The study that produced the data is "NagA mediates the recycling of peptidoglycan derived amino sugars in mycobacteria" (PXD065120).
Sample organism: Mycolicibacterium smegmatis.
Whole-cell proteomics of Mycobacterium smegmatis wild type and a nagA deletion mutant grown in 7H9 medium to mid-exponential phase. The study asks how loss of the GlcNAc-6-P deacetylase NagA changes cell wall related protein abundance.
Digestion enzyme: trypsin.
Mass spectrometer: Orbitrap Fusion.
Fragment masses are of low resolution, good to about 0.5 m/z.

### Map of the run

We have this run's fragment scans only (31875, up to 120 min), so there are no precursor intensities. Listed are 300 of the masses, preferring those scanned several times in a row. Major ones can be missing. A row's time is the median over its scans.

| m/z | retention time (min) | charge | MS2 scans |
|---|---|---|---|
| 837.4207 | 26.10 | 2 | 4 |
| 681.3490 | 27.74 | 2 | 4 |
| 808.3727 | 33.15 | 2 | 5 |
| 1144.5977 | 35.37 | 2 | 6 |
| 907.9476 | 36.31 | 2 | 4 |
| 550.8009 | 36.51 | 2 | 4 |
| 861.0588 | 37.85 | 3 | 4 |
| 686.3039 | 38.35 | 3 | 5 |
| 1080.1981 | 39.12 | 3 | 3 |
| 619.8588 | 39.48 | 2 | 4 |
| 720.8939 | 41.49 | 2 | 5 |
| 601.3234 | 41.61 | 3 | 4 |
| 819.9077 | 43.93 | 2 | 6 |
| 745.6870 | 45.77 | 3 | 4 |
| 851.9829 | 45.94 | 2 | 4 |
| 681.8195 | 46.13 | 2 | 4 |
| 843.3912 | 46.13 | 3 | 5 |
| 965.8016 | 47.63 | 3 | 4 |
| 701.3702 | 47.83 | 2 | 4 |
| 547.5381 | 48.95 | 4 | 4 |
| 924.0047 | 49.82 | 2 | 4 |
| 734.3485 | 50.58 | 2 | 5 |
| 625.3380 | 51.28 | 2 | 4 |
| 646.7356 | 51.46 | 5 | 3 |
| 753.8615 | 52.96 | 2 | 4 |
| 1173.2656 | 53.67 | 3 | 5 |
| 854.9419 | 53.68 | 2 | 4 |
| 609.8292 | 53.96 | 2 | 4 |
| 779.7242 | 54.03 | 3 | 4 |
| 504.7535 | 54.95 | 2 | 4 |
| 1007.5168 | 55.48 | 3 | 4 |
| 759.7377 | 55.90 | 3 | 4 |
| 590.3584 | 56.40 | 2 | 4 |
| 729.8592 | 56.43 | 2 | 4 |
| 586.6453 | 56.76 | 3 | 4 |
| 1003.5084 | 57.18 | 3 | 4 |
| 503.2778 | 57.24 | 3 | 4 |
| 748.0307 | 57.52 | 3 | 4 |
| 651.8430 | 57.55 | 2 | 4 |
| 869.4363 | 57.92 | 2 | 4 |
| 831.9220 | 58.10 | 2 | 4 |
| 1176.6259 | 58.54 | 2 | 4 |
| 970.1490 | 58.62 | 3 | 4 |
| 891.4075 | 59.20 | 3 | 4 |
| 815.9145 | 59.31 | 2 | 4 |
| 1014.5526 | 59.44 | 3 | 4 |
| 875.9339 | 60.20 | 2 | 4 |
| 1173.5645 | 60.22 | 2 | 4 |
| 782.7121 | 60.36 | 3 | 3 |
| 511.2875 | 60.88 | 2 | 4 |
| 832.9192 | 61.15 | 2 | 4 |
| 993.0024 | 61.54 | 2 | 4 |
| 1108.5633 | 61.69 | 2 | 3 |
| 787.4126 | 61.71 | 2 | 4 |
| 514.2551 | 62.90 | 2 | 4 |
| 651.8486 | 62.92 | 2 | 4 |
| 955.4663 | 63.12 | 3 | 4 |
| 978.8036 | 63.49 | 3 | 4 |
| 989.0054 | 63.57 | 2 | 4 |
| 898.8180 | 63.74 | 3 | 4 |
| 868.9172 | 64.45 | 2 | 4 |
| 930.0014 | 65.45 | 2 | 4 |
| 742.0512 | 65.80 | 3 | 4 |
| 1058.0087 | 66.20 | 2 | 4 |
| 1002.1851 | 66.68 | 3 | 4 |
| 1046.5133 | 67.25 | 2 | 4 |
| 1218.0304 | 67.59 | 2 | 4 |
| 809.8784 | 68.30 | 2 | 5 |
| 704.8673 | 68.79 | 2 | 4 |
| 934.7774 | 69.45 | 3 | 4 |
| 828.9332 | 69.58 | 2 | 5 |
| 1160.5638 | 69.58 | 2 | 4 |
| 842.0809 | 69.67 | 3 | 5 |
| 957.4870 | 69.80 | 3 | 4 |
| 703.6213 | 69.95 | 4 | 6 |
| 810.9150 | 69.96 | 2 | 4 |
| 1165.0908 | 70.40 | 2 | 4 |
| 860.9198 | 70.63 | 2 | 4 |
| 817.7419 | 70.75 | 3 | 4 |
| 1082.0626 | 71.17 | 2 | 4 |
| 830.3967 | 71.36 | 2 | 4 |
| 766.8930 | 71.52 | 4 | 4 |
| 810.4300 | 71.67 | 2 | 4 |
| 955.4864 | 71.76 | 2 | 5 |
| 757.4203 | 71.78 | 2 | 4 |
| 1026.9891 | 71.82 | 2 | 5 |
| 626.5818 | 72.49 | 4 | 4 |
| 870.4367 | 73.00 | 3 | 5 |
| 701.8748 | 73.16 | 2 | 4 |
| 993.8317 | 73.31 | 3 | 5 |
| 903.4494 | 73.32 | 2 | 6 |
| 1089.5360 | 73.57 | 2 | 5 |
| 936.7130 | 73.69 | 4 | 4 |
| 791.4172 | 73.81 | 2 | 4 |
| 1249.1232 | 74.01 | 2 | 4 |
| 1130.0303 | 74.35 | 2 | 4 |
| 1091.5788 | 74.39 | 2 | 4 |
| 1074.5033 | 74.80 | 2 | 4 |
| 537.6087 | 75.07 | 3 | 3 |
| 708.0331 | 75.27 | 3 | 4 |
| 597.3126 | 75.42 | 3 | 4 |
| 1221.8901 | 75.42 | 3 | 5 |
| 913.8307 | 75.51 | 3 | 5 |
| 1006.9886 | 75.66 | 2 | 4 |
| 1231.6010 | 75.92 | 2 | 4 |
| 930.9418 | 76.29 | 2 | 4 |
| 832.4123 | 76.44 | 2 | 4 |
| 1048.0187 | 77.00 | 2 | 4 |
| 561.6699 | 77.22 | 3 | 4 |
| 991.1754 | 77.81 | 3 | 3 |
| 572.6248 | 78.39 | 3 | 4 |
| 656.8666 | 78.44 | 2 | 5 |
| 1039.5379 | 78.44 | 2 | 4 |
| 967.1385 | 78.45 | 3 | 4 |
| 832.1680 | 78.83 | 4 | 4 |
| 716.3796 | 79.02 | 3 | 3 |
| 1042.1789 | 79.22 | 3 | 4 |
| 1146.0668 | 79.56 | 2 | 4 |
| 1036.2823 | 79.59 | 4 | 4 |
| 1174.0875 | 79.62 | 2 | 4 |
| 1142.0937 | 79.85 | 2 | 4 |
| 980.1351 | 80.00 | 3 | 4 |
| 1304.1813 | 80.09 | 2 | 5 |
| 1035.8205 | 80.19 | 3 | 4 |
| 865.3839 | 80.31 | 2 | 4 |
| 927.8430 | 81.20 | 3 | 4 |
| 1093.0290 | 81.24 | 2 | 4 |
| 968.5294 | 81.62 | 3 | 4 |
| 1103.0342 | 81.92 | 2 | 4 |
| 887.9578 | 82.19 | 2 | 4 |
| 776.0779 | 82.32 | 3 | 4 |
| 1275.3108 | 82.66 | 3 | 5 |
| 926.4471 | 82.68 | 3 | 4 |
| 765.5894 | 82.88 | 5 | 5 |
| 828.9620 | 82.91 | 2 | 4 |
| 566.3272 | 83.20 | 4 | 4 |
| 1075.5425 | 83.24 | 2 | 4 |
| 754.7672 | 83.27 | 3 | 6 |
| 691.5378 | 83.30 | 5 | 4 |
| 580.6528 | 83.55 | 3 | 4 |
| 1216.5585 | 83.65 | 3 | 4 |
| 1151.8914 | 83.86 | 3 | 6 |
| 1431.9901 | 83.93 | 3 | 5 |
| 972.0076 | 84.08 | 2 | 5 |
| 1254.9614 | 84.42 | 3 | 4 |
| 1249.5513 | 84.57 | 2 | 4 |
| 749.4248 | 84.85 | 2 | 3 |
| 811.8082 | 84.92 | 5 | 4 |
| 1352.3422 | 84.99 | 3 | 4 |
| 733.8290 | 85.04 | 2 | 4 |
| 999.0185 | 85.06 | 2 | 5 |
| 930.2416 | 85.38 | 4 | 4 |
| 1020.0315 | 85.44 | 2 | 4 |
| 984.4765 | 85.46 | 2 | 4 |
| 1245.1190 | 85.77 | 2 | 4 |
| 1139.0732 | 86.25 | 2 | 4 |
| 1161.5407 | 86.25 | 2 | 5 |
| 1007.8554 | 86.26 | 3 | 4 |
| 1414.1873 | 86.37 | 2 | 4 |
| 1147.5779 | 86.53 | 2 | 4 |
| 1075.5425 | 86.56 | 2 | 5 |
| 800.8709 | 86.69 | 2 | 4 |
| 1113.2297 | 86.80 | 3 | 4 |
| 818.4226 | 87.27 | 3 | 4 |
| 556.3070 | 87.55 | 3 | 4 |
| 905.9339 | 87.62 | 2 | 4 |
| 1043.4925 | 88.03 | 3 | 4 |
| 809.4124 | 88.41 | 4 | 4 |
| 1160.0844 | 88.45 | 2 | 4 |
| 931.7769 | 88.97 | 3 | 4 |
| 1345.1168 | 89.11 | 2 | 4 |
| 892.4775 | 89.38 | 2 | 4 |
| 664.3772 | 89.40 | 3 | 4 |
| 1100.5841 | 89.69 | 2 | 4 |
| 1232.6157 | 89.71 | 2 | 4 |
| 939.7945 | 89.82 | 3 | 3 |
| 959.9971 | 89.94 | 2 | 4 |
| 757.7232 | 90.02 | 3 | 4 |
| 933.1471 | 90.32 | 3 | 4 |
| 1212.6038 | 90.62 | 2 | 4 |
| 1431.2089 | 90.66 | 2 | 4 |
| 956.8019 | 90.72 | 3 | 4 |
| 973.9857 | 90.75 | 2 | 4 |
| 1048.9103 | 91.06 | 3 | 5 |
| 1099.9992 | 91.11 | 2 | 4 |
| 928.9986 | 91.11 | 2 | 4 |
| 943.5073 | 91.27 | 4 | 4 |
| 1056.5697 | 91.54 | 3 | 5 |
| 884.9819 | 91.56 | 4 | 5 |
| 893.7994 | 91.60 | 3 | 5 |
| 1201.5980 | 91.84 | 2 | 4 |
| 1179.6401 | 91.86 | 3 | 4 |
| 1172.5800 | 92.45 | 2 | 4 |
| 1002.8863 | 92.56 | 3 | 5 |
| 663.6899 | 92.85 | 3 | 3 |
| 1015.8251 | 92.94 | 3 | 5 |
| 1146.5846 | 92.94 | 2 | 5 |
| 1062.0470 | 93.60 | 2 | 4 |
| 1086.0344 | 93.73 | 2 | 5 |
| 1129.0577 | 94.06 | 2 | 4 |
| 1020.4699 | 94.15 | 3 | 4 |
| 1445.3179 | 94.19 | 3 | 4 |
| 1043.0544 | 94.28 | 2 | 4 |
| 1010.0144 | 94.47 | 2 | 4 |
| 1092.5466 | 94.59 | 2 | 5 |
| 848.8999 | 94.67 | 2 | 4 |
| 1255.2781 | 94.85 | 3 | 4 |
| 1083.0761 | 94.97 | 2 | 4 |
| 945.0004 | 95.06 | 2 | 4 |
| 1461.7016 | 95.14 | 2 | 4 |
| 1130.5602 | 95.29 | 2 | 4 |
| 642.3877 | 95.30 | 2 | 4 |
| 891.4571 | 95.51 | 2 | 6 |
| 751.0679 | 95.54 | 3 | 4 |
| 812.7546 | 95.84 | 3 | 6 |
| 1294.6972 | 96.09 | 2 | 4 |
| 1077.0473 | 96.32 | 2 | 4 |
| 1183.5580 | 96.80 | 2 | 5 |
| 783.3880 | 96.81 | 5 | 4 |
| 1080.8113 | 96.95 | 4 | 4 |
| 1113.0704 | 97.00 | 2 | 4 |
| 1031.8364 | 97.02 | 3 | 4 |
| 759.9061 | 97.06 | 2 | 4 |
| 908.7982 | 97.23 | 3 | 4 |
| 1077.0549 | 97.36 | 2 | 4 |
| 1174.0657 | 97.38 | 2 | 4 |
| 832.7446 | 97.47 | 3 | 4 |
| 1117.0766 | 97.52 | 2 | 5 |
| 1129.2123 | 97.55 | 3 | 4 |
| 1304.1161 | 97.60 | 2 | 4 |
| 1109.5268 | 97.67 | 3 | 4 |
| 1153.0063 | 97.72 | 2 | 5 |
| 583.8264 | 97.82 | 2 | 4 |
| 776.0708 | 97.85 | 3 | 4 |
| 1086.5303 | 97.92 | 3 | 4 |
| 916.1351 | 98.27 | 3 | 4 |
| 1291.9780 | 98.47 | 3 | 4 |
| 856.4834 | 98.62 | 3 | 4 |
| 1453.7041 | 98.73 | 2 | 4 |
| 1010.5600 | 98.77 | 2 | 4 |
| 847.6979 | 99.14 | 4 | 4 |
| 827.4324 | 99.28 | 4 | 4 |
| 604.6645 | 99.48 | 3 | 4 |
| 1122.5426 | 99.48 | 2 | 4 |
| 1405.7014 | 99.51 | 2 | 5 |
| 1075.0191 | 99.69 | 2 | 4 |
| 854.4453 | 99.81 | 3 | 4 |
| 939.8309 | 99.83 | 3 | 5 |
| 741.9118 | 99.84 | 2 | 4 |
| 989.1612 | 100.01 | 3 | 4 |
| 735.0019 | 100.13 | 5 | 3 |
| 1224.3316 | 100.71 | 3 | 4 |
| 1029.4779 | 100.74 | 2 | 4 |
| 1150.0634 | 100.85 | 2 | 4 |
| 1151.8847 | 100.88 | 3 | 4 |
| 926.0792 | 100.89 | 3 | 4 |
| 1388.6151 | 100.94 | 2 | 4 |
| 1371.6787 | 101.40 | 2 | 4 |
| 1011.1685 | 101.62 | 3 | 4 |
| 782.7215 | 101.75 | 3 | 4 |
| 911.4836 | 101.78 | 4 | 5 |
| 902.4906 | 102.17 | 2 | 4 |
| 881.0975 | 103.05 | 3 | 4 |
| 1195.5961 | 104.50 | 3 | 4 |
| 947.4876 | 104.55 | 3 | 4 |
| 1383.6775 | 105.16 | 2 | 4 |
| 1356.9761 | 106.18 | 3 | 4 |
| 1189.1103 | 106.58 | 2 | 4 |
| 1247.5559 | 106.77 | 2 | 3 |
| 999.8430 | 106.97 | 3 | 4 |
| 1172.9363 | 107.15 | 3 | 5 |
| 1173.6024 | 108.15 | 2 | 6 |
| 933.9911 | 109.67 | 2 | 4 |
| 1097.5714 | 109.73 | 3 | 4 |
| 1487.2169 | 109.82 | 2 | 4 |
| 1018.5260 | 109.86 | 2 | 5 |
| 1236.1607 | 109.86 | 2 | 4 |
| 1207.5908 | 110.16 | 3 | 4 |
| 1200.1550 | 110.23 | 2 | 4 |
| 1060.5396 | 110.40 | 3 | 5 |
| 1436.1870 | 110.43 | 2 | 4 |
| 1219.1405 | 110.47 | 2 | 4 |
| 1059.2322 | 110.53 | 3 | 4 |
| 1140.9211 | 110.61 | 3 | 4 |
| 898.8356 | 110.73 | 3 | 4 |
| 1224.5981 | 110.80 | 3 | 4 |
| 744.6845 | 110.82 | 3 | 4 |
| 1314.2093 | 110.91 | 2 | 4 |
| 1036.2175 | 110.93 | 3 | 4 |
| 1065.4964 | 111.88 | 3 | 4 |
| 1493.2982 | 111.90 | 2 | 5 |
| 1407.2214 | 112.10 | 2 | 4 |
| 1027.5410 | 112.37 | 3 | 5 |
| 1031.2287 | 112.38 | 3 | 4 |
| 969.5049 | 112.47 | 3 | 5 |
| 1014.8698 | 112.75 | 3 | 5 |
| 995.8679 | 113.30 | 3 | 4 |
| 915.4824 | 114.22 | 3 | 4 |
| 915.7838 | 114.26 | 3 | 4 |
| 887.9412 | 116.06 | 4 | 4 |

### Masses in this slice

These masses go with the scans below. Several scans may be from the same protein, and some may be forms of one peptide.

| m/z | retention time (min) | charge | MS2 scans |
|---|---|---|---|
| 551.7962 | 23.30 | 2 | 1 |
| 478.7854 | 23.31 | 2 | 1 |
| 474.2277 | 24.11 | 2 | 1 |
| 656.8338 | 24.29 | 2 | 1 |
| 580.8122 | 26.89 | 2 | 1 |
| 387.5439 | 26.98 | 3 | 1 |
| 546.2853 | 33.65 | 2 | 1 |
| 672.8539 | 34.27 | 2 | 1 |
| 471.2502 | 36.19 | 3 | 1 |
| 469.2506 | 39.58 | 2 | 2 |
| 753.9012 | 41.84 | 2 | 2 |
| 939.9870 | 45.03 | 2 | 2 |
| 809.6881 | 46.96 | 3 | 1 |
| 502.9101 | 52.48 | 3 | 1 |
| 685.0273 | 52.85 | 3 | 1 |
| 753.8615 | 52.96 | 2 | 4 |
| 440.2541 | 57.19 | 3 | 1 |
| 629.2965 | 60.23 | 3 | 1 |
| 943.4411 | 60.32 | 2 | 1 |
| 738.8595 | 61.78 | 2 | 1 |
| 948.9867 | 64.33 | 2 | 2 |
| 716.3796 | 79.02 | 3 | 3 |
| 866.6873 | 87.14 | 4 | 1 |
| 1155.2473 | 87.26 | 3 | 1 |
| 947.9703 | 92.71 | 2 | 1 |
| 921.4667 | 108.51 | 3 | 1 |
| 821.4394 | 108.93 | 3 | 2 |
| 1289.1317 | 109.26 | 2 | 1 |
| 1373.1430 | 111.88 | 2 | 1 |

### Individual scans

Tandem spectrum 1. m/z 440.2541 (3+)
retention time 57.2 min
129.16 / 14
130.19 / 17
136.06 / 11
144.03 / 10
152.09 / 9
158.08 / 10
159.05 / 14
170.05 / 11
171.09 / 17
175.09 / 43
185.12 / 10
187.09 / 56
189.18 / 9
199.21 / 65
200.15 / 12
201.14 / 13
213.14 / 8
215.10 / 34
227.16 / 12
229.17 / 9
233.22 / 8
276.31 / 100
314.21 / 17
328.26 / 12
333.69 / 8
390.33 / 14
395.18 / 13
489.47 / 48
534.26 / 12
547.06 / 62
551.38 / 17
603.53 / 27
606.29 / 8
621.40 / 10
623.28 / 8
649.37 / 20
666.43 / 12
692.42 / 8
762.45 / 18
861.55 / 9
Match: LLDVVIDGYRR (high)
Protein: Nucleotide-binding protein MSMEG_3079/MSMEI_3001 (MSMEG_3079, A0QWV7)
Explained peaks: 136.06 -> Imm-Y, 158.08 -> y1-NH3, 175.09 -> y1, 199.21 -> a2, 227.16 -> b2, 276.31 -> y4++, 314.21 -> a3 or y2-NH3, 333.69 -> y5++, 390.33 -> y6++, 489.47 -> y8++, 534.26 -> y4-NH3, 547.06 -> y9++, 551.38 -> y4, 603.53 -> y10++, 649.37 -> y5-NH3, 666.43 -> y5, 762.45 -> y6-NH3

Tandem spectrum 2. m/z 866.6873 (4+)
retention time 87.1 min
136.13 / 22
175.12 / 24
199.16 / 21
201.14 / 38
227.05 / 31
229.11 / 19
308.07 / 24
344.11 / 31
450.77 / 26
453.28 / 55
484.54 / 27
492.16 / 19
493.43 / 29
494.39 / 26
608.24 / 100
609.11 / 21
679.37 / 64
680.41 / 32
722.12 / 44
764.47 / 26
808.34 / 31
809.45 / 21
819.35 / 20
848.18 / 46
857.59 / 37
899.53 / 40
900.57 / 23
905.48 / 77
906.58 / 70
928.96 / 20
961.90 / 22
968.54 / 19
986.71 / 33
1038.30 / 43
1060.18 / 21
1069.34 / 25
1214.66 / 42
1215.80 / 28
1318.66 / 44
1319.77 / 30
Match: VGNRPVYLSIDIDVLDPAHAPGTGTPEAGGMTSR (fairly high)
Protein: Agmatinase (MSMEI_4349, I7GDH8)
Explained peaks: 136.13 -> Imm-Y, 175.12 -> y1, 453.28 -> y9++, 608.24 -> y6, 609.11 -> y6 isotope, 679.37 -> y7, 680.41 -> y7 isotope, 722.12 -> b13++, 808.34 -> y8, 809.45 -> y8 isotope, 848.18 -> y18++, 899.53 -> b8, 900.57 -> b8 isotope, 905.48 -> y9, 961.90 -> y20++, 968.54 -> b9-H2O, 986.71 -> b9, 1038.30 -> b19++, 1060.18 -> y22-H2O++, 1069.34 -> y22++, 1214.66 -> b11, 1215.80 -> b11 isotope, 1318.66 -> y14, 1319.77 -> y14 isotope

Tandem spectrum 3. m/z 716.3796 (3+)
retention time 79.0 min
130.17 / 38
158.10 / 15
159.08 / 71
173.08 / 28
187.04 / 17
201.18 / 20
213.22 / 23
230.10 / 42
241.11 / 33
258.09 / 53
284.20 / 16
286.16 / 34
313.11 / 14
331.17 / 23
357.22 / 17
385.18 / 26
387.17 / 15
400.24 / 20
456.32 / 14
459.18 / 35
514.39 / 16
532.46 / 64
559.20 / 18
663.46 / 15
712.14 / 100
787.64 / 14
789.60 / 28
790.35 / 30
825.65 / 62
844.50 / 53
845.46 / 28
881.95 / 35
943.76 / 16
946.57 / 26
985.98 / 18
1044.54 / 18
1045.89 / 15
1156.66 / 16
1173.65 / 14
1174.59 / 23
Match: ADVVIAGVPFDTGVSYRPGAR (fairly high)
Protein: Agmatinase (MSMEI_4349, I7GDH8)
Explained peaks: 158.10 -> y1-NH3, 159.08 -> a2, 187.04 -> b2, 258.09 -> a3, 286.16 -> b3, 357.22 -> a4, 385.18 -> b4, 400.24 -> y4, 532.46 -> y10++, 663.46 -> y12++, 712.14 -> y13++, 787.64 -> b16-H2O++, 790.35 -> y15++, 825.65 -> y16++, 881.95 -> y17++

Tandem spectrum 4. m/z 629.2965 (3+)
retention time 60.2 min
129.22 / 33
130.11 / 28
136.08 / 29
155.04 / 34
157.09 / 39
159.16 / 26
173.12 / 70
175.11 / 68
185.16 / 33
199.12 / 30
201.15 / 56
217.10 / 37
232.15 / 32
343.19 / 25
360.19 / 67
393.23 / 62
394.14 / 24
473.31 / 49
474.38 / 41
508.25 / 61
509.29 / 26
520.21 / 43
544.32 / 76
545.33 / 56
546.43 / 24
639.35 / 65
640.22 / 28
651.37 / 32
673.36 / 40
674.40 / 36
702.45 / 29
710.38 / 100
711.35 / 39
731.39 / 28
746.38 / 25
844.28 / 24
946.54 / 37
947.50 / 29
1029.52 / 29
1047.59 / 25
Match: AEYRPITDTEAMDAFR (high)
Protein: Tryptophan synthase beta chain (trpB, I7G1G4)
Explained peaks: 136.08 -> Imm-Y, 157.09 -> y1-H2O, 173.12 -> a2, 175.11 -> y1, 201.15 -> b2, 393.23 -> y3, 508.25 -> y4, 509.29 -> y4 isotope, 520.21 -> b4, 639.35 -> y5, 640.22 -> y5 isotope, 702.45 -> a6, 710.38 -> y6, 711.35 -> y6 isotope, 946.54 -> b8, 1029.52 -> b9-H2O, 1047.59 -> b9

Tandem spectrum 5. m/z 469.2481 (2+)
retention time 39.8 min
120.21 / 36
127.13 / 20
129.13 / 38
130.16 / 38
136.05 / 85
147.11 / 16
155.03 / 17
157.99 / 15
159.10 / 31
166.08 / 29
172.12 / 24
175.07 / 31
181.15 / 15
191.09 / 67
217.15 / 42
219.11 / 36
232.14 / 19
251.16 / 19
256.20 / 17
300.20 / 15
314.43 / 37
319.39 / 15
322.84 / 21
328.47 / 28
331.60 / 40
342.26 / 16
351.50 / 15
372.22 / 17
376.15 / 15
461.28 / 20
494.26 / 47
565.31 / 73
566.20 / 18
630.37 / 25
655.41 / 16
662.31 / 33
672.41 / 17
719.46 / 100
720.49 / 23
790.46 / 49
Match: FAGPATFAR (high)
Protein: Agmatinase (MSMEI_4349, I7GDH8)
Explained peaks: 157.99 -> y1-NH3, 175.07 -> y1, 191.09 -> a2, 219.11 -> b2, 322.84 -> y6-H2O++, 331.60 -> y6++, 376.15 -> y3-NH3, 494.26 -> y4, 565.31 -> y5, 566.20 -> y5 isotope, 662.31 -> y6, 719.46 -> y7, 720.49 -> y7 isotope, 790.46 -> y8

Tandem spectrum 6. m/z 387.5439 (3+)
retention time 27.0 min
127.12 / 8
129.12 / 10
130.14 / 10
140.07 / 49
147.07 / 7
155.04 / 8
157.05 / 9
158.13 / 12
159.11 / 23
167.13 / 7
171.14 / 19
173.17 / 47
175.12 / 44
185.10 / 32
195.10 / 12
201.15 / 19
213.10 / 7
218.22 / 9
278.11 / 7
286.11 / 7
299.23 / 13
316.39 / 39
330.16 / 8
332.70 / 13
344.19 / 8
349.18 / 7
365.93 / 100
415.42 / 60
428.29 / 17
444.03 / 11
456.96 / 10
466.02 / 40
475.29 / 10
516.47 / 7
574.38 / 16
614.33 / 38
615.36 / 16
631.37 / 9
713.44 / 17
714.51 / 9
Match: ETTVVWNRR (high)
Protein: Glycerol kinase (glpK, I7FVN6)
Explained peaks: 157.05 -> y1-H2O, 158.13 -> y1-NH3, 159.11 -> Imm-W, 175.12 -> y1, 213.10 -> b2-H2O, 316.39 -> y4++, 365.93 -> y5++, 415.42 -> y6++, 428.29 -> y3-NH3, 456.96 -> y7-H2O++, 466.02 -> y7++, 516.47 -> y8++, 631.37 -> y4

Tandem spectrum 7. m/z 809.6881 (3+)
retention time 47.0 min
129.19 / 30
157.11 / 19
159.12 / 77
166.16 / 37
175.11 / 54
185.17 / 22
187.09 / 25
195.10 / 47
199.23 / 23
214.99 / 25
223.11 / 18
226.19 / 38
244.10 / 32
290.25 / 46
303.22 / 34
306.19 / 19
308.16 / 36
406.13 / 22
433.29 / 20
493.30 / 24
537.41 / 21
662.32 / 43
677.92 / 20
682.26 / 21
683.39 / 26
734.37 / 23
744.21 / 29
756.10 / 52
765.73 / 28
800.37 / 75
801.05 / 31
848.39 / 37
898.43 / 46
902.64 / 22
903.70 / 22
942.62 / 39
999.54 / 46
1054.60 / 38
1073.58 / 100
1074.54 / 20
Match: ENWNESHRWDPQWTEEQR (high)
Protein: Glycerol kinase (glpK, I7FVN6)
Explained peaks: 157.11 -> y1-H2O, 159.12 -> Imm-W, 175.11 -> y1, 244.10 -> b2, 303.22 -> y2, 537.41 -> y8++, 662.32 -> y5, 677.92 -> b10++, 765.73 -> y11++, 848.39 -> y6, 942.62 -> y14++, 999.54 -> y15++, 1073.58 -> y8, 1074.54 -> y8 isotope

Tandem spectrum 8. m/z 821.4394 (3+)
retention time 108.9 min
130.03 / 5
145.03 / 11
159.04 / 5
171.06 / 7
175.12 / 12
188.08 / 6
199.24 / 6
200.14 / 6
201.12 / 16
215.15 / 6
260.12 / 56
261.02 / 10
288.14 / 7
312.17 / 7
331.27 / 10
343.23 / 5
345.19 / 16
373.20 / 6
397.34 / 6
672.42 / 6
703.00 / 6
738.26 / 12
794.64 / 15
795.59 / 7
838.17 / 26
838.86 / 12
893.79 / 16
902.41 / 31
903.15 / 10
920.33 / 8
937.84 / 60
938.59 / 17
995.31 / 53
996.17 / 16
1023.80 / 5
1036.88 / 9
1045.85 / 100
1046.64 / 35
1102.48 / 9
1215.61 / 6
Match: SGDITDAQSIAAWALLLLYERR (high)
Protein: Nudix hydrolase (MSMEG_5118, A0R2H6)
Explained peaks: 145.03 -> b2, 159.04 -> Imm-W, 175.12 -> y1, 260.12 -> b3, 312.17 -> y4++, 331.27 -> y2, 345.19 -> a4, 373.20 -> b4, 738.26 -> y12++, 794.64 -> y13++, 838.17 -> y14++, 902.41 -> y15++, 937.84 -> y16++, 995.31 -> y17++, 1036.88 -> y18-H2O++ or y18-NH3++, 1045.85 -> y18++, 1102.48 -> y19++

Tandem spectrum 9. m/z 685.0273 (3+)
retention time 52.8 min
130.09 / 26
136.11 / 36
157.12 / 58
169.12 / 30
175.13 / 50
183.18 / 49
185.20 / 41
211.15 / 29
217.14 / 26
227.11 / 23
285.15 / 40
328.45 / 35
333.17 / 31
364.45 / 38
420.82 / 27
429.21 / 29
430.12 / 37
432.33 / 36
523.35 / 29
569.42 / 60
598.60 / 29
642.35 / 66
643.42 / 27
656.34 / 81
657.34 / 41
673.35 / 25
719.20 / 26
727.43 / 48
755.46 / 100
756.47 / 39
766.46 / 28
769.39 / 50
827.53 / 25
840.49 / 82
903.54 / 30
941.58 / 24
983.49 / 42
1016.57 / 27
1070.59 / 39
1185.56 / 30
Match: RAVEEGILDTEALSHVGTR (high)
Protein: Agmatinase (MSMEI_4349, I7GDH8)
Explained peaks: 157.12 -> y1-H2O, 175.13 -> y1, 211.15 -> b2-NH3, 285.15 -> y5++, 333.17 -> y3, 420.82 -> y8++, 432.33 -> y4, 569.42 -> y5, 598.60 -> b11-H2O++, 642.35 -> b6, 643.42 -> b6 isotope, 656.34 -> y6, 657.34 -> y6 isotope, 755.46 -> b7, 756.47 -> b7 isotope, 769.39 -> y7, 840.49 -> y8, 983.49 -> b9, 1070.59 -> y10, 1185.56 -> y11

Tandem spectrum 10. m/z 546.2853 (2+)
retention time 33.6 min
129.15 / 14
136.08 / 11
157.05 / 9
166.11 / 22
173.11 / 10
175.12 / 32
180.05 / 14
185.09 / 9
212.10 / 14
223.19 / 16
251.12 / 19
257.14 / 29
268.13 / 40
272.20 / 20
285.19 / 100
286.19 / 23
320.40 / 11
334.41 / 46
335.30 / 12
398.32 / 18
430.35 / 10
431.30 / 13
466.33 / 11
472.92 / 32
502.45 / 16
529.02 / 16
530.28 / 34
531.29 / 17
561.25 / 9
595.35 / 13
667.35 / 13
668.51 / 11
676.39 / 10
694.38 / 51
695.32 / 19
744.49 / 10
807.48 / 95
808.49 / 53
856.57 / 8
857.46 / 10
Match: FHLVEQYR (high)
Protein: Nudix hydrolase (MSMEG_5118, A0R2H6)
Explained peaks: 136.08 -> Imm-Y, 175.12 -> y1, 257.14 -> a2, 285.19 -> b2, 398.32 -> b3, 466.33 -> y3, 472.92 -> y7++, 595.35 -> y4, 676.39 -> y5-H2O, 694.38 -> y5, 695.32 -> y5 isotope, 807.48 -> y6, 808.49 -> y6 isotope

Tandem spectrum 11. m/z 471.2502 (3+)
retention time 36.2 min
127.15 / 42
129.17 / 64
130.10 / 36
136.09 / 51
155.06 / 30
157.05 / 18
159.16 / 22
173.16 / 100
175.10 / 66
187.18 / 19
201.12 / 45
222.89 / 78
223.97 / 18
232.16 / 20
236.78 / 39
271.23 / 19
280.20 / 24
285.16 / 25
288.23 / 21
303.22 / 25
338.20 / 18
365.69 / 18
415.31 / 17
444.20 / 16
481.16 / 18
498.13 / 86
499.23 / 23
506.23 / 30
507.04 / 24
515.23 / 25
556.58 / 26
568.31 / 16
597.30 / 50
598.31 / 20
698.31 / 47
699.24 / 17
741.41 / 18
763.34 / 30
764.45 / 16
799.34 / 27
Match: SKNGLLTTVC(+57.02)YR (high)
Protein: Glycerol kinase (glpK, I7FVN6)
Explained peaks: 136.09 -> Imm-Y, 157.05 -> y1-H2O, 175.10 -> y1, 338.20 -> y2, 481.16 -> y3-NH3, 498.13 -> y3, 499.23 -> y3 isotope, 597.30 -> y4, 598.31 -> y4 isotope, 698.31 -> y5, 699.24 -> y5 isotope, 799.34 -> y6

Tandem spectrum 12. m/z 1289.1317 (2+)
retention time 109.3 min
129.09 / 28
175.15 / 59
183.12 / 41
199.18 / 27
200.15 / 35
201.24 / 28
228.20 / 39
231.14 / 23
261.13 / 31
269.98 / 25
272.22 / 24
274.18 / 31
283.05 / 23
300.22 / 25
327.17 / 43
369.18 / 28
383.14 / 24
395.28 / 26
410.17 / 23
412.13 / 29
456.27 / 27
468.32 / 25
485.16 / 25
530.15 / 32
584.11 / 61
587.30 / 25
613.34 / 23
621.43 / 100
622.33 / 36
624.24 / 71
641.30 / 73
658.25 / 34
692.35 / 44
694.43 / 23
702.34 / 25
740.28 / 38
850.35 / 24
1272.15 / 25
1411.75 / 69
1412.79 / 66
Match: QVSDNGGVYFVPAFSGLFAPYWR (fairly high)
Protein: a variant or close relative of Glycerol kinase (glpK, I7FVN6)
Explained peaks: 175.15 -> y1, 200.15 -> a2, 228.20 -> b2, 412.13 -> b4-H2O, 621.43 -> y4, 622.33 -> y4 isotope, 641.30 -> b7-NH3, 658.25 -> b7, 692.35 -> y5, 740.28 -> b8-NH3, 1411.75 -> y12, 1412.79 -> y12 isotope

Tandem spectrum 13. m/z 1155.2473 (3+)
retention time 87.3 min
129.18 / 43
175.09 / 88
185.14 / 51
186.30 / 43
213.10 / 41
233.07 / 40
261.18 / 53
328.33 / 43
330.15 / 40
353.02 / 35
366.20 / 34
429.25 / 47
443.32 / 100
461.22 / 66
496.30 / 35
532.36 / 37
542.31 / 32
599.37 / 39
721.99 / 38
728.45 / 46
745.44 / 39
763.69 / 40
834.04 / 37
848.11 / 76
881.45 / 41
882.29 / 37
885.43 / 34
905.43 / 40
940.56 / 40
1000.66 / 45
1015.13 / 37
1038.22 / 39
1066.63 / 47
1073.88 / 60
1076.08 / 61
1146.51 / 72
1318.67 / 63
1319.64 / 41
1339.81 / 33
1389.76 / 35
Same neutral mass as scan 2, in a different charge state and at about the same time. The peaks in common include that scan's b13++, b19++, y1, y9, y14 and y18++.
Match: VGNRPVYLSIDIDVLDPAHAPGTGTPEAGGMTSR (fairly high)
Protein: Agmatinase (MSMEI_4349, I7GDH8)
Explained peaks: 129.18 -> a2, 175.09 -> y1, 532.36 -> y11++, 721.99 -> b13++, 848.11 -> y18++, 885.43 -> b16++, 905.43 -> y9, 1038.22 -> b19++, 1073.88 -> b20++, 1318.67 -> y14, 1319.64 -> y14 isotope, 1339.81 -> y27++, 1389.76 -> y15

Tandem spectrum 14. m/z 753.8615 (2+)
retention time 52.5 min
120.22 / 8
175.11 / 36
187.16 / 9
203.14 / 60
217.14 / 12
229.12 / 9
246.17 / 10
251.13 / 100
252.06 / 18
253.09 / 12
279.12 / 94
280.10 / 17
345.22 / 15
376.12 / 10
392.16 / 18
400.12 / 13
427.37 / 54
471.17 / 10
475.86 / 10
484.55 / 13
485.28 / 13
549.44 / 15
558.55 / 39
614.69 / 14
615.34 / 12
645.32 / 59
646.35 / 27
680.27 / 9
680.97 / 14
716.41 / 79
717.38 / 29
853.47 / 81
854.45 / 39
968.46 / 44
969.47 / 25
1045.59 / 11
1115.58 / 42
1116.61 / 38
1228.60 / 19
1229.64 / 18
Match: FMIFDHAGNEVAR (high)
Protein: Glycerol kinase (glpK, I7FVN6)
Explained peaks: 175.11 -> y1, 229.12 -> y2-NH3, 246.17 -> y2, 251.13 -> a2, 279.12 -> b2, 345.22 -> y3, 392.16 -> b3, 427.37 -> y8++, 475.86 -> y9-H2O++, 549.44 -> y10-H2O++, 558.55 -> y10++, 614.69 -> y11++, 645.32 -> y6, 646.35 -> y6 isotope, 680.27 -> y12++, 716.41 -> y7, 717.38 -> y7 isotope, 853.47 -> y8, 854.45 -> y8 isotope, 968.46 -> y9, 969.47 -> y9 isotope, 1115.58 -> y10, 1116.61 -> y10 isotope, 1228.60 -> y11, 1229.64 -> y11 isotope

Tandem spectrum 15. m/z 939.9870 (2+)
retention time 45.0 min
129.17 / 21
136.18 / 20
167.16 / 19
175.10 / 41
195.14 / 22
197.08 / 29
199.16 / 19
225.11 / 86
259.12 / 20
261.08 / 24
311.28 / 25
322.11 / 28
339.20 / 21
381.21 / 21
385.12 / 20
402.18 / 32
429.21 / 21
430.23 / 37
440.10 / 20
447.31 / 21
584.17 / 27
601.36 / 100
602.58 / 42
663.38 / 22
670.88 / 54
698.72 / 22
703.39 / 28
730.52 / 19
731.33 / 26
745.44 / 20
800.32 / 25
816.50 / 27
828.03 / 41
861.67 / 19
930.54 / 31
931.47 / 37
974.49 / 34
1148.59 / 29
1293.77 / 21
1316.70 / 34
Match: SHPLQGTQTLAEGIAAER (fairly high)
Protein: Nucleotide-binding protein MSMEG_3079/MSMEI_3001 (MSMEG_3079, A0QWV7)
Explained peaks: 175.10 -> y1, 197.08 -> a2, 225.11 -> b2, 322.11 -> b3, 429.21 -> y4-NH3, 703.39 -> b7-H2O, 745.44 -> y7, 816.50 -> y8, 828.03 -> y16++, 931.47 -> precursor-H2O++, 1316.70 -> y13

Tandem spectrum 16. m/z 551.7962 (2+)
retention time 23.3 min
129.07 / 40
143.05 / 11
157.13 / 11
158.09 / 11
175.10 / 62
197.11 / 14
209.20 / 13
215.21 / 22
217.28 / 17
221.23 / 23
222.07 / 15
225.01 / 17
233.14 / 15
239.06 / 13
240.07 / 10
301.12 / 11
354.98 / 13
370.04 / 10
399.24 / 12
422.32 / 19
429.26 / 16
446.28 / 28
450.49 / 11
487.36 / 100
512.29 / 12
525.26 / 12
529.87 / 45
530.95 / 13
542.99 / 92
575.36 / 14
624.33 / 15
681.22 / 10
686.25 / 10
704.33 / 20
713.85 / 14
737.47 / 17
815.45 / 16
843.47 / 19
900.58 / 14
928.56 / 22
Match: ELREETGLR (high)
Protein: Nudix hydrolase (MSMEG_5118, A0R2H6)
Explained peaks: 157.13 -> y1-H2O, 175.10 -> y1, 215.21 -> a2, 399.24 -> b3, 429.26 -> y4-NH3, 446.28 -> y4, 487.36 -> y8++, 542.99 -> precursor-H2O++, 575.36 -> y5, 704.33 -> y6, 815.45 -> b7, 843.47 -> y7-NH3, 928.56 -> b8

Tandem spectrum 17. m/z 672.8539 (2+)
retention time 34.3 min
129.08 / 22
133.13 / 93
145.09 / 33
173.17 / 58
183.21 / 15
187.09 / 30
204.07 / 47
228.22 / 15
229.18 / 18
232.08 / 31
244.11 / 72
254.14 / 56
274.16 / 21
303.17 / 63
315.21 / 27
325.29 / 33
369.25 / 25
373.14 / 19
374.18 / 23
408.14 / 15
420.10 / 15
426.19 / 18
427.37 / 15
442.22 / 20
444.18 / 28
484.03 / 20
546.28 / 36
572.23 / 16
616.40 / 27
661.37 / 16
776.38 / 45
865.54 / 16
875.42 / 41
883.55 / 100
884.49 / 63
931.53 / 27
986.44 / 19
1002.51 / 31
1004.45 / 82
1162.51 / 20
Match: TATSTPIGPVDASK (fairly high)
Protein: Agmatinase (MSMEI_4349, I7GDH8)
Explained peaks: 129.08 -> y1-H2O, 145.09 -> a2, 173.17 -> b2, 274.16 -> b3, 420.10 -> y4, 442.22 -> y9++, 444.18 -> b5-H2O, 484.03 -> y10-H2O++, 616.40 -> y6, 865.54 -> y9-H2O, 883.55 -> y9, 884.49 -> y9 isotope

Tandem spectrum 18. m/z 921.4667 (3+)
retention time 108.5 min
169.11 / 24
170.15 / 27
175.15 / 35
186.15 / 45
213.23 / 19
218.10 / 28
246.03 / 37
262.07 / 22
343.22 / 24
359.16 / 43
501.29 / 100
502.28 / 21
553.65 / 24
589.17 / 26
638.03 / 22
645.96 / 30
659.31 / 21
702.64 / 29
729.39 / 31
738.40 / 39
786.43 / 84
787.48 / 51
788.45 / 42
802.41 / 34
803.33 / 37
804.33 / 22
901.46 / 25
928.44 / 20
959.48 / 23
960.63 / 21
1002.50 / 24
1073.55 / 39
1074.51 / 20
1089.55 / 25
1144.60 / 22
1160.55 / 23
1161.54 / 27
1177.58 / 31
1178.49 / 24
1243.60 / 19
Match: ANVPASMVEYVIMGQVLTAGAGQMPAR with an M+1 precursor (fairly high)
Protein: Probable acetyl-CoA acetyltransferase (MSMEG_4920, A0R1Y7)
Explained peaks: 169.11 -> b2-NH3, 175.15 -> y1, 186.15 -> b2, 246.03 -> y2, 343.22 -> y3, 638.03 -> b12++, 659.31 -> y6, 959.48 -> y10, 1144.60 -> b23++ or b11-NH3, 1161.54 -> b11

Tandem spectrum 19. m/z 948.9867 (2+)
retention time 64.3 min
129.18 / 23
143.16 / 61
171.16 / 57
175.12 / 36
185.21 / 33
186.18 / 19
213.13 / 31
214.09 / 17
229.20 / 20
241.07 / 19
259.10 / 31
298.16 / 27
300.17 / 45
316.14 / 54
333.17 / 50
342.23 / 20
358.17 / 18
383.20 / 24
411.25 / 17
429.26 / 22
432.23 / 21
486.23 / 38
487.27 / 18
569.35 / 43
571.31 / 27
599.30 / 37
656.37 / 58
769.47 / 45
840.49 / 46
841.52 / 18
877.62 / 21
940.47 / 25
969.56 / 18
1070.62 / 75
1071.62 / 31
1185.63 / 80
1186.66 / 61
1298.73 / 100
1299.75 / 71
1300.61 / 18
Relative to scan 9, the neutral mass is about 156.10 Da lighter. The peaks in common include scan 9's y3, y4, y5, y6, y7, y8, y10 and y11. Moved by the same mass: that scan's b6 to 486.23 (b5 here), b7 to 599.30 (b6 here).
Match: AVEEGILDTEALSHVGTR (high)
Protein: Agmatinase (MSMEI_4349, I7GDH8)
Explained peaks: 143.16 -> a2, 171.16 -> b2, 175.12 -> y1, 300.17 -> b3, 316.14 -> y3-NH3, 333.17 -> y3, 411.25 -> b4-H2O, 429.26 -> b4, 432.23 -> y4, 486.23 -> b5, 569.35 -> y5, 571.31 -> a6, 599.30 -> b6, 656.37 -> y6, 769.47 -> y7, 840.49 -> y8, 841.52 -> y8 isotope, 969.56 -> y9, 1070.62 -> y10, 1071.62 -> y10 isotope, 1185.63 -> y11, 1186.66 -> y11 isotope, 1298.73 -> y12, 1299.75 -> y12 isotope

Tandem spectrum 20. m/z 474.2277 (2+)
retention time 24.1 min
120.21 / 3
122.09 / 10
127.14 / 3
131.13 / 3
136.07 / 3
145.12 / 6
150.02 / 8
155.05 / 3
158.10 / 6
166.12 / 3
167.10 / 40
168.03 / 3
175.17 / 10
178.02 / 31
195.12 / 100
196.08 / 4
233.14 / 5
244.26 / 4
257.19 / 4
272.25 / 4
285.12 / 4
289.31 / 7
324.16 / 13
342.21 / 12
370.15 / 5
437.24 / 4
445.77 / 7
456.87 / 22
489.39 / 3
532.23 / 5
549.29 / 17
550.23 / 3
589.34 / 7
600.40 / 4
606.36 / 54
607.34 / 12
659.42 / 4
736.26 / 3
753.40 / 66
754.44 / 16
Match: GHFGPYGGR (high)
Protein: Tryptophan synthase beta chain (trpB, I7G1G4)
Explained peaks: 120.21 -> Imm-F, 136.07 -> Imm-Y, 158.10 -> y1-NH3, 167.10 -> a2, 175.17 -> y1, 195.12 -> b2, 272.25 -> y3-NH3, 289.31 -> y3, 324.16 -> b3-H2O, 342.21 -> b3, 445.77 -> y8++, 532.23 -> y5-NH3, 549.29 -> y5, 550.23 -> y5 isotope, 589.34 -> y6-NH3, 606.36 -> y6, 607.34 -> y6 isotope, 659.42 -> b6, 753.40 -> y7, 754.44 -> y7 isotope

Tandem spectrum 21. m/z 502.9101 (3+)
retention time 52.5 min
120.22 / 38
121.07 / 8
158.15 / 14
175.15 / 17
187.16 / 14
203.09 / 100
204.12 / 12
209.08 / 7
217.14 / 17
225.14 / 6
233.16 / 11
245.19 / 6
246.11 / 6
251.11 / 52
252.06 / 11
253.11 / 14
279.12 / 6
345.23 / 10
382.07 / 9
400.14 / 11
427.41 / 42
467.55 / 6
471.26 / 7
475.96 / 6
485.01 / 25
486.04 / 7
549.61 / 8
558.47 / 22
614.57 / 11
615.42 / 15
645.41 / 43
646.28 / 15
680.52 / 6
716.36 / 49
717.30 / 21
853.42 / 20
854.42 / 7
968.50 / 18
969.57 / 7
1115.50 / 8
The same neutral mass as scan 14, at another charge and at about the same time. The peaks in common include scan 14's y6, y7, y8, y8++, y9, y10, y10++ and y12++.
Match: FMIFDHAGNEVAR (high)
Protein: Glycerol kinase (glpK, I7FVN6)
Explained peaks: 120.22 -> Imm-F, 158.15 -> y1-NH3, 175.15 -> y1, 246.11 -> y2, 251.11 -> a2, 279.12 -> b2, 345.23 -> y3, 427.41 -> y8++, 475.96 -> y9-H2O++, 485.01 -> y9++, 558.47 -> y10++, 645.41 -> y6, 646.28 -> y6 isotope, 680.52 -> y12++, 716.36 -> y7, 717.30 -> y7 isotope, 853.42 -> y8, 854.42 -> y8 isotope, 968.50 -> y9, 969.57 -> y9 isotope, 1115.50 -> y10

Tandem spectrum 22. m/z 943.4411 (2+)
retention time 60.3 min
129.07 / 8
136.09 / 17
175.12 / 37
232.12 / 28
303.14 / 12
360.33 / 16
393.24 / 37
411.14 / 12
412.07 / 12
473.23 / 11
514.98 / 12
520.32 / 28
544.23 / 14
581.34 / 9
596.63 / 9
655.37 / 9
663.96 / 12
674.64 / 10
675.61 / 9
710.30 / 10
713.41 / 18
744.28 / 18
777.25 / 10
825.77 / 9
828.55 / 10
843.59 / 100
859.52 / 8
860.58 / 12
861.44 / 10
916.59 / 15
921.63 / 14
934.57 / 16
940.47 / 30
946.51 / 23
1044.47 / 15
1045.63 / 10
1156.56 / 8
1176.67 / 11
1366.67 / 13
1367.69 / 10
Same neutral mass as scan 4, at another charge and at about the same time. Shared peaks include scan 4's b4, b8, y1, y3 and y6.
Match: AEYRPITDTEAMDAFR (fairly high)
Protein: Tryptophan synthase beta chain (trpB, I7G1G4)
Explained peaks: 136.09 -> Imm-Y, 175.12 -> y1, 393.24 -> y3, 520.32 -> b4, 710.30 -> y6, 713.41 -> b6-NH3, 843.59 -> y14++, 934.57 -> precursor-H2O++, 940.47 -> y8, 946.51 -> b8, 1156.56 -> y10, 1176.67 -> b10, 1366.67 -> y12, 1367.69 -> y12 isotope

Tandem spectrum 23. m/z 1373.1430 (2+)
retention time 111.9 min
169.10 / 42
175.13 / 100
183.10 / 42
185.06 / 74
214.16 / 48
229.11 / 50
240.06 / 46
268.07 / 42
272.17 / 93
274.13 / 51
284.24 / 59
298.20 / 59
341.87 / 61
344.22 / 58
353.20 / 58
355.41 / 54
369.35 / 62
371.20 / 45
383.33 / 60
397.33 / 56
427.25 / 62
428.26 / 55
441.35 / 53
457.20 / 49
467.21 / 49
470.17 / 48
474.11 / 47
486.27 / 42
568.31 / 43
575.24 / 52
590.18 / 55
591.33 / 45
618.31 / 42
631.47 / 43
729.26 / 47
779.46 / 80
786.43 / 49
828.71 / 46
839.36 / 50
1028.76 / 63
Match: TM(+15.99)LM(+15.99)DLETLDWDDELLGFFGVPR (fairly high)
Protein: Glycerol kinase (glpK, I7FVN6)
Explained peaks: 175.13 -> y1, 272.17 -> y2, 353.20 -> y3-H2O, 371.20 -> y3, 428.26 -> y4, 575.24 -> y5, 779.46 -> y7

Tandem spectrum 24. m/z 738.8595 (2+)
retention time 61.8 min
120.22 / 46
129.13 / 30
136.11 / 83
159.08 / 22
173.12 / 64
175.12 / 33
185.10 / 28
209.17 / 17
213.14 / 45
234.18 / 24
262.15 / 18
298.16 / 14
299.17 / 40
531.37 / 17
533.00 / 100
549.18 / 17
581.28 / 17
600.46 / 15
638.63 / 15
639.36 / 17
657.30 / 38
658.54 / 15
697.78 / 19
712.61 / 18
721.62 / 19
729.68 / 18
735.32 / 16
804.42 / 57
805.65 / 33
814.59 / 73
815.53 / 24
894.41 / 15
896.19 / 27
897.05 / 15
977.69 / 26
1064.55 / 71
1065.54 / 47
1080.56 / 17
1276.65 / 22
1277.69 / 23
Match: TVPDPYFGGVGPDR (high)
Protein: Cholesterol oxidase (MSMEG_1604, A0QSU5)
Explained peaks: 120.22 -> Imm-F, 136.11 -> Imm-Y, 173.12 -> a2, 175.12 -> y1, 298.16 -> b3, 533.00 -> y10++, 581.28 -> y11-H2O++, 600.46 -> y6, 657.30 -> y7, 729.68 -> precursor-H2O++, 804.42 -> y8, 1064.55 -> y10, 1065.54 -> y10 isotope, 1276.65 -> y12

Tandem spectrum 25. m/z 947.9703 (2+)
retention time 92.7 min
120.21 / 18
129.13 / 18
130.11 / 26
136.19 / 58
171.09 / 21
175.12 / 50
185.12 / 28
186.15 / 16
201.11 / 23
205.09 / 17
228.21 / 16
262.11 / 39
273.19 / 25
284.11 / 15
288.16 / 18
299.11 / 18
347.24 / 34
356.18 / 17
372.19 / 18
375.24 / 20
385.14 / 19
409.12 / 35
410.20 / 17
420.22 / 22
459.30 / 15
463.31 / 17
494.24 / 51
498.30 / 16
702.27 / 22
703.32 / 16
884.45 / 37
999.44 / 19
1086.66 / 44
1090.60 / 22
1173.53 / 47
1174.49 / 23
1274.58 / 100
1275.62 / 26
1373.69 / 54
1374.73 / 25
Match: FGFGIVTSSDVYYQGVR (high)
Protein: Agmatinase (MSMEI_4349, I7GDH8)
Explained peaks: 136.19 -> Imm-Y, 175.12 -> y1, 205.09 -> b2, 409.12 -> b4, 459.30 -> y4, 494.24 -> a5, 884.45 -> y7, 999.44 -> y8, 1086.66 -> y9, 1173.53 -> y10, 1174.49 -> y10 isotope, 1274.58 -> y11, 1275.62 -> y11 isotope, 1373.69 -> y12, 1374.73 -> y12 isotope

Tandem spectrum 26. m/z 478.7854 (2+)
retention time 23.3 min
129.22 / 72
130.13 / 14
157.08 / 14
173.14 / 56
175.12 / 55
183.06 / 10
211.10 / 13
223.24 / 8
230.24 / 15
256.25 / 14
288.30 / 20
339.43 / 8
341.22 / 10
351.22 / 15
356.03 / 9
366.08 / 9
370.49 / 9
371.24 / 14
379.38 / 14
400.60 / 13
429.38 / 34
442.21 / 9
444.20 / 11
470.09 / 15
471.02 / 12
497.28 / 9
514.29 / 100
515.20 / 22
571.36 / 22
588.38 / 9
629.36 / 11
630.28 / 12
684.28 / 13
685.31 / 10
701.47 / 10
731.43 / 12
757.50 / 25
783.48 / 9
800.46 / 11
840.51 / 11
Match: VGVLEAGRR (high)
Protein: Cholesterol oxidase (MSMEG_1604, A0QSU5)
Explained peaks: 129.22 -> a2, 157.08 -> b2, 175.12 -> y1, 230.24 -> y4++, 256.25 -> b3, 351.22 -> b4-H2O or y6++, 371.24 -> y3-NH3, 429.38 -> y8++, 442.21 -> y4-NH3, 470.09 -> precursor-H2O++, 571.36 -> y5-NH3, 588.38 -> y5, 701.47 -> y6, 783.48 -> y7-NH3, 800.46 -> y7, 840.51 -> y8-NH3

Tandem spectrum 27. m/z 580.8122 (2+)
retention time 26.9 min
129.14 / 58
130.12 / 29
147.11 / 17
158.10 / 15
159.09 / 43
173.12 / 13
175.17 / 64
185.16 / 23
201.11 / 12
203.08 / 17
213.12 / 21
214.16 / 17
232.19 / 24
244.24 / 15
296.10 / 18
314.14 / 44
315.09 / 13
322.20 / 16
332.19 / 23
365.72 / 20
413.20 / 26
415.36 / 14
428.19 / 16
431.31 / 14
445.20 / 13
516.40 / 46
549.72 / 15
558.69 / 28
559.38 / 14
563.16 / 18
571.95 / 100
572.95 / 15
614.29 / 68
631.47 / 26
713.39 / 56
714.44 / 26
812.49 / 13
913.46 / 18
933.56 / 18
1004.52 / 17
Same neutral mass as scan 6, at another charge and at about the same time. The peaks in common include that scan's y1, y4, y5++, y6++ and y8++.
Match: ETTVVWNRR (high)
Protein: Glycerol kinase (glpK, I7FVN6)
Explained peaks: 158.10 -> y1-NH3, 159.09 -> Imm-W, 175.17 -> y1, 203.08 -> a2, 213.12 -> b2-H2O, 314.14 -> b3-H2O, 332.19 -> b3, 365.72 -> y5++, 413.20 -> b4-H2O, 415.36 -> y6++, 428.19 -> y3-NH3, 431.31 -> b4, 445.20 -> y3, 516.40 -> y8++, 571.95 -> precursor-H2O++, 631.47 -> y4, 713.39 -> y5-NH3, 714.44 -> y5-NH3 isotope, 812.49 -> b7-H2O or y6-NH3, 913.46 -> y7-NH3

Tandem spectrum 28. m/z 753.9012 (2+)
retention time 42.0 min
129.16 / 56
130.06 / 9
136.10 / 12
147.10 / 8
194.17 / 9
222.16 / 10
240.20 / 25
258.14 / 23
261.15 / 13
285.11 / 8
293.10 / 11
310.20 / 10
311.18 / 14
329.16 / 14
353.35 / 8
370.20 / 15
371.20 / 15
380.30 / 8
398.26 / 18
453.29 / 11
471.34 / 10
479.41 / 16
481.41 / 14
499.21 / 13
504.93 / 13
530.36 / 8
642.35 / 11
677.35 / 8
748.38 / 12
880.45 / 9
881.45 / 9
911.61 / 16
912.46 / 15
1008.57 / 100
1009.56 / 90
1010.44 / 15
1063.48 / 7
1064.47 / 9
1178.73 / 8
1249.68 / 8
Match: EKAGLPPATYFAGGK (high)
Protein: Glycerol kinase (glpK, I7FVN6)
Explained peaks: 129.16 -> y1-H2O, 136.10 -> Imm-Y, 147.10 -> y1, 240.20 -> b2-H2O, 258.14 -> b2, 261.15 -> y3, 311.18 -> b3-H2O, 329.16 -> b3, 471.34 -> a5, 479.41 -> y5, 481.41 -> b5-H2O, 499.21 -> b5, 504.93 -> y10++, 642.35 -> y6, 911.61 -> y9, 1008.57 -> y10, 1178.73 -> y12, 1249.68 -> y13

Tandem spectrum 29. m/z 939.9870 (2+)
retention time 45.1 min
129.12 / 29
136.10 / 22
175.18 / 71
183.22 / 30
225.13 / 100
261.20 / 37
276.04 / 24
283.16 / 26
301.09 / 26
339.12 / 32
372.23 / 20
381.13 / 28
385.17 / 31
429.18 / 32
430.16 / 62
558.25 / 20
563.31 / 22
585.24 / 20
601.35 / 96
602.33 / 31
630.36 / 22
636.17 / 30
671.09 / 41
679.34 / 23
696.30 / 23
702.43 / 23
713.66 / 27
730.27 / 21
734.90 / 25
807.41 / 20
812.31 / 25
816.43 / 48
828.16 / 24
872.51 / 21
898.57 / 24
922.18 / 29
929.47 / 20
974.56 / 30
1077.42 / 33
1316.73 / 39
Same precursor as scan 15 and at about the same time. Recurring here: scan 15's b2, y1, y8, y13 and y16++.
Match: SHPLQGTQTLAEGIAAER (fairly high)
Protein: Nucleotide-binding protein MSMEG_3079/MSMEI_3001 (MSMEG_3079, A0QWV7)
Explained peaks: 175.18 -> y1, 225.13 -> b2, 563.31 -> b5, 630.36 -> y12++, 816.43 -> y8, 828.16 -> y16++, 929.47 -> y9, 1316.73 -> y13

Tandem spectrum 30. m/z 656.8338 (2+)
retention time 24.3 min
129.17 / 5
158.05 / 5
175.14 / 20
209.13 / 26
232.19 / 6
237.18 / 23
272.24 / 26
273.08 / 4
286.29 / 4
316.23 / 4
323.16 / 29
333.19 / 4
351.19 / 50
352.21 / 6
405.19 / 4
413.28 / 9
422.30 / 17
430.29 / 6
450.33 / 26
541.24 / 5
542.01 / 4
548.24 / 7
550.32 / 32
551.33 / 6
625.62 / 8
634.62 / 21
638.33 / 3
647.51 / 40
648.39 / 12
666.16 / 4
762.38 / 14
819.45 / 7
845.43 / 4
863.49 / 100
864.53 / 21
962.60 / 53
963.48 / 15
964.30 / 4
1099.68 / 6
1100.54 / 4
Match: GGVHVTDVTNASR (high)
Protein: Glycerol kinase (glpK, I7FVN6)
Explained peaks: 158.05 -> y1-NH3, 175.14 -> y1, 316.23 -> y3-NH3, 323.16 -> a4, 351.19 -> b4, 352.21 -> b4 isotope, 422.30 -> a5, 430.29 -> y4-NH3, 450.33 -> b5, 548.24 -> y5, 550.32 -> y10++, 551.33 -> b6, 638.33 -> a7, 647.51 -> y6, 762.38 -> y7, 845.43 -> y8-H2O, 863.49 -> y8, 864.53 -> y8 isotope, 962.60 -> y9, 1099.68 -> y10, 1100.54 -> y10 isotope

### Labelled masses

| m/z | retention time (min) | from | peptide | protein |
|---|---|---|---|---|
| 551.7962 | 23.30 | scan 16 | ELREETGLR | Nudix hydrolase (A0R2H6) |
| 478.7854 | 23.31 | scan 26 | VGVLEAGRR | Cholesterol oxidase (A0QSU5) |
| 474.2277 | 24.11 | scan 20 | GHFGPYGGR | trpB |
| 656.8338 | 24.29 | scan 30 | GGVHVTDVTNASR | glpK |
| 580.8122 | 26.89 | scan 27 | ETTVVWNRR | glpK |
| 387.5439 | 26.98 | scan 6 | ETTVVWNRR | glpK |
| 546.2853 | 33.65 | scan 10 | FHLVEQYR | Nudix hydrolase (A0R2H6) |
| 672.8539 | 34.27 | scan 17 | TATSTPIGPVDASK | Agmatinase (I7GDH8) |
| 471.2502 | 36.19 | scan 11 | SKNGLLTTVC(+57.02)YR | glpK |
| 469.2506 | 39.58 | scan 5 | FAGPATFAR | Agmatinase (I7GDH8) |
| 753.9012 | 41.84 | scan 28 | EKAGLPPATYFAGGK | glpK |
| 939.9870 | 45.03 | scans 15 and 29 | SHPLQGTQTLAEGIAAER | MSMEG_3079 |
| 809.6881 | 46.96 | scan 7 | ENWNESHRWDPQWTEEQR | glpK |
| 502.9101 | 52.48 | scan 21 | FMIFDHAGNEVAR | glpK |
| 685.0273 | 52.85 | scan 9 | RAVEEGILDTEALSHVGTR | Agmatinase (I7GDH8) |
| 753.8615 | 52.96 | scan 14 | FMIFDHAGNEVAR | glpK |
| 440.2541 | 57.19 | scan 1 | LLDVVIDGYRR | MSMEG_3079 |
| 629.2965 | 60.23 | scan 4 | AEYRPITDTEAMDAFR | trpB |
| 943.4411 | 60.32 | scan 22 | AEYRPITDTEAMDAFR | trpB |
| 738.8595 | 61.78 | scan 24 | TVPDPYFGGVGPDR | Cholesterol oxidase (A0QSU5) |
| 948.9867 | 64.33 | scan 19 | AVEEGILDTEALSHVGTR | Agmatinase (I7GDH8) |
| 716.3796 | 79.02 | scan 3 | ADVVIAGVPFDTGVSYRPGAR | Agmatinase (I7GDH8) |
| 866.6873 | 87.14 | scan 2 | VGNRPVYLSIDIDVLDPAHAPGTGTPEAGGMTSR | Agmatinase (I7GDH8) |
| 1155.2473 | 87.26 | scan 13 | VGNRPVYLSIDIDVLDPAHAPGTGTPEAGGMTSR | Agmatinase (I7GDH8) |
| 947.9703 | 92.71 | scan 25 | FGFGIVTSSDVYYQGVR | Agmatinase (I7GDH8) |
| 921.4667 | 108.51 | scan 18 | ANVPASMVEYVIMGQVLTAGAGQMPAR with an M+1 precursor | MSMEG_4920 |
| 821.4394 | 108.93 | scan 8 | SGDITDAQSIAAWALLLLYERR | Nudix hydrolase (A0R2H6) |
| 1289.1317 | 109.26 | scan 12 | QVSDNGGVYFVPAFSGLFAPYWR | a variant or close relative of glpK |
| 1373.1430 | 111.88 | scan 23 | TM(+15.99)LM(+15.99)DLETLDWDDELLGFFGVPR | glpK |

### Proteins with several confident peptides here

- Scans 1, 15 and 29: 2 peptides of Nucleotide-binding protein MSMEG_3079/MSMEI_3001 (MSMEG_3079, A0QWV7). These scans cover residues 111-128 and 233-243 of its 291 residues.
- Scans 2, 3, 5, 9, 13, 17, 19 and 25: 7 peptides of Agmatinase (MSMEI_4349, I7GDH8). These scans cover residues 2-15, 19-27, 37-57, 173-191, 206-222 and 232-265 of its 319 residues.
- Scans 4, 20 and 22: 2 peptides of Tryptophan synthase beta chain (trpB, I7G1G4). These scans cover residues 28-36 and 344-359 of its 425 residues.
- Scans 6, 7, 11, 12, 14, 21, 23, 27, 28 and 30: 8 peptides of Glycerol kinase (glpK, I7FVN6) or of its close relatives.
- Scans 8, 10 and 16: 3 peptides of Nudix hydrolase (MSMEG_5118, A0R2H6). These scans cover residues 54-61, 91-99 and 158-179 of its 179 residues.
- Scans 24 and 26: 2 peptides of Cholesterol oxidase (MSMEG_1604, A0QSU5). These scans cover residues 30-38 and 175-188 of its 578 residues.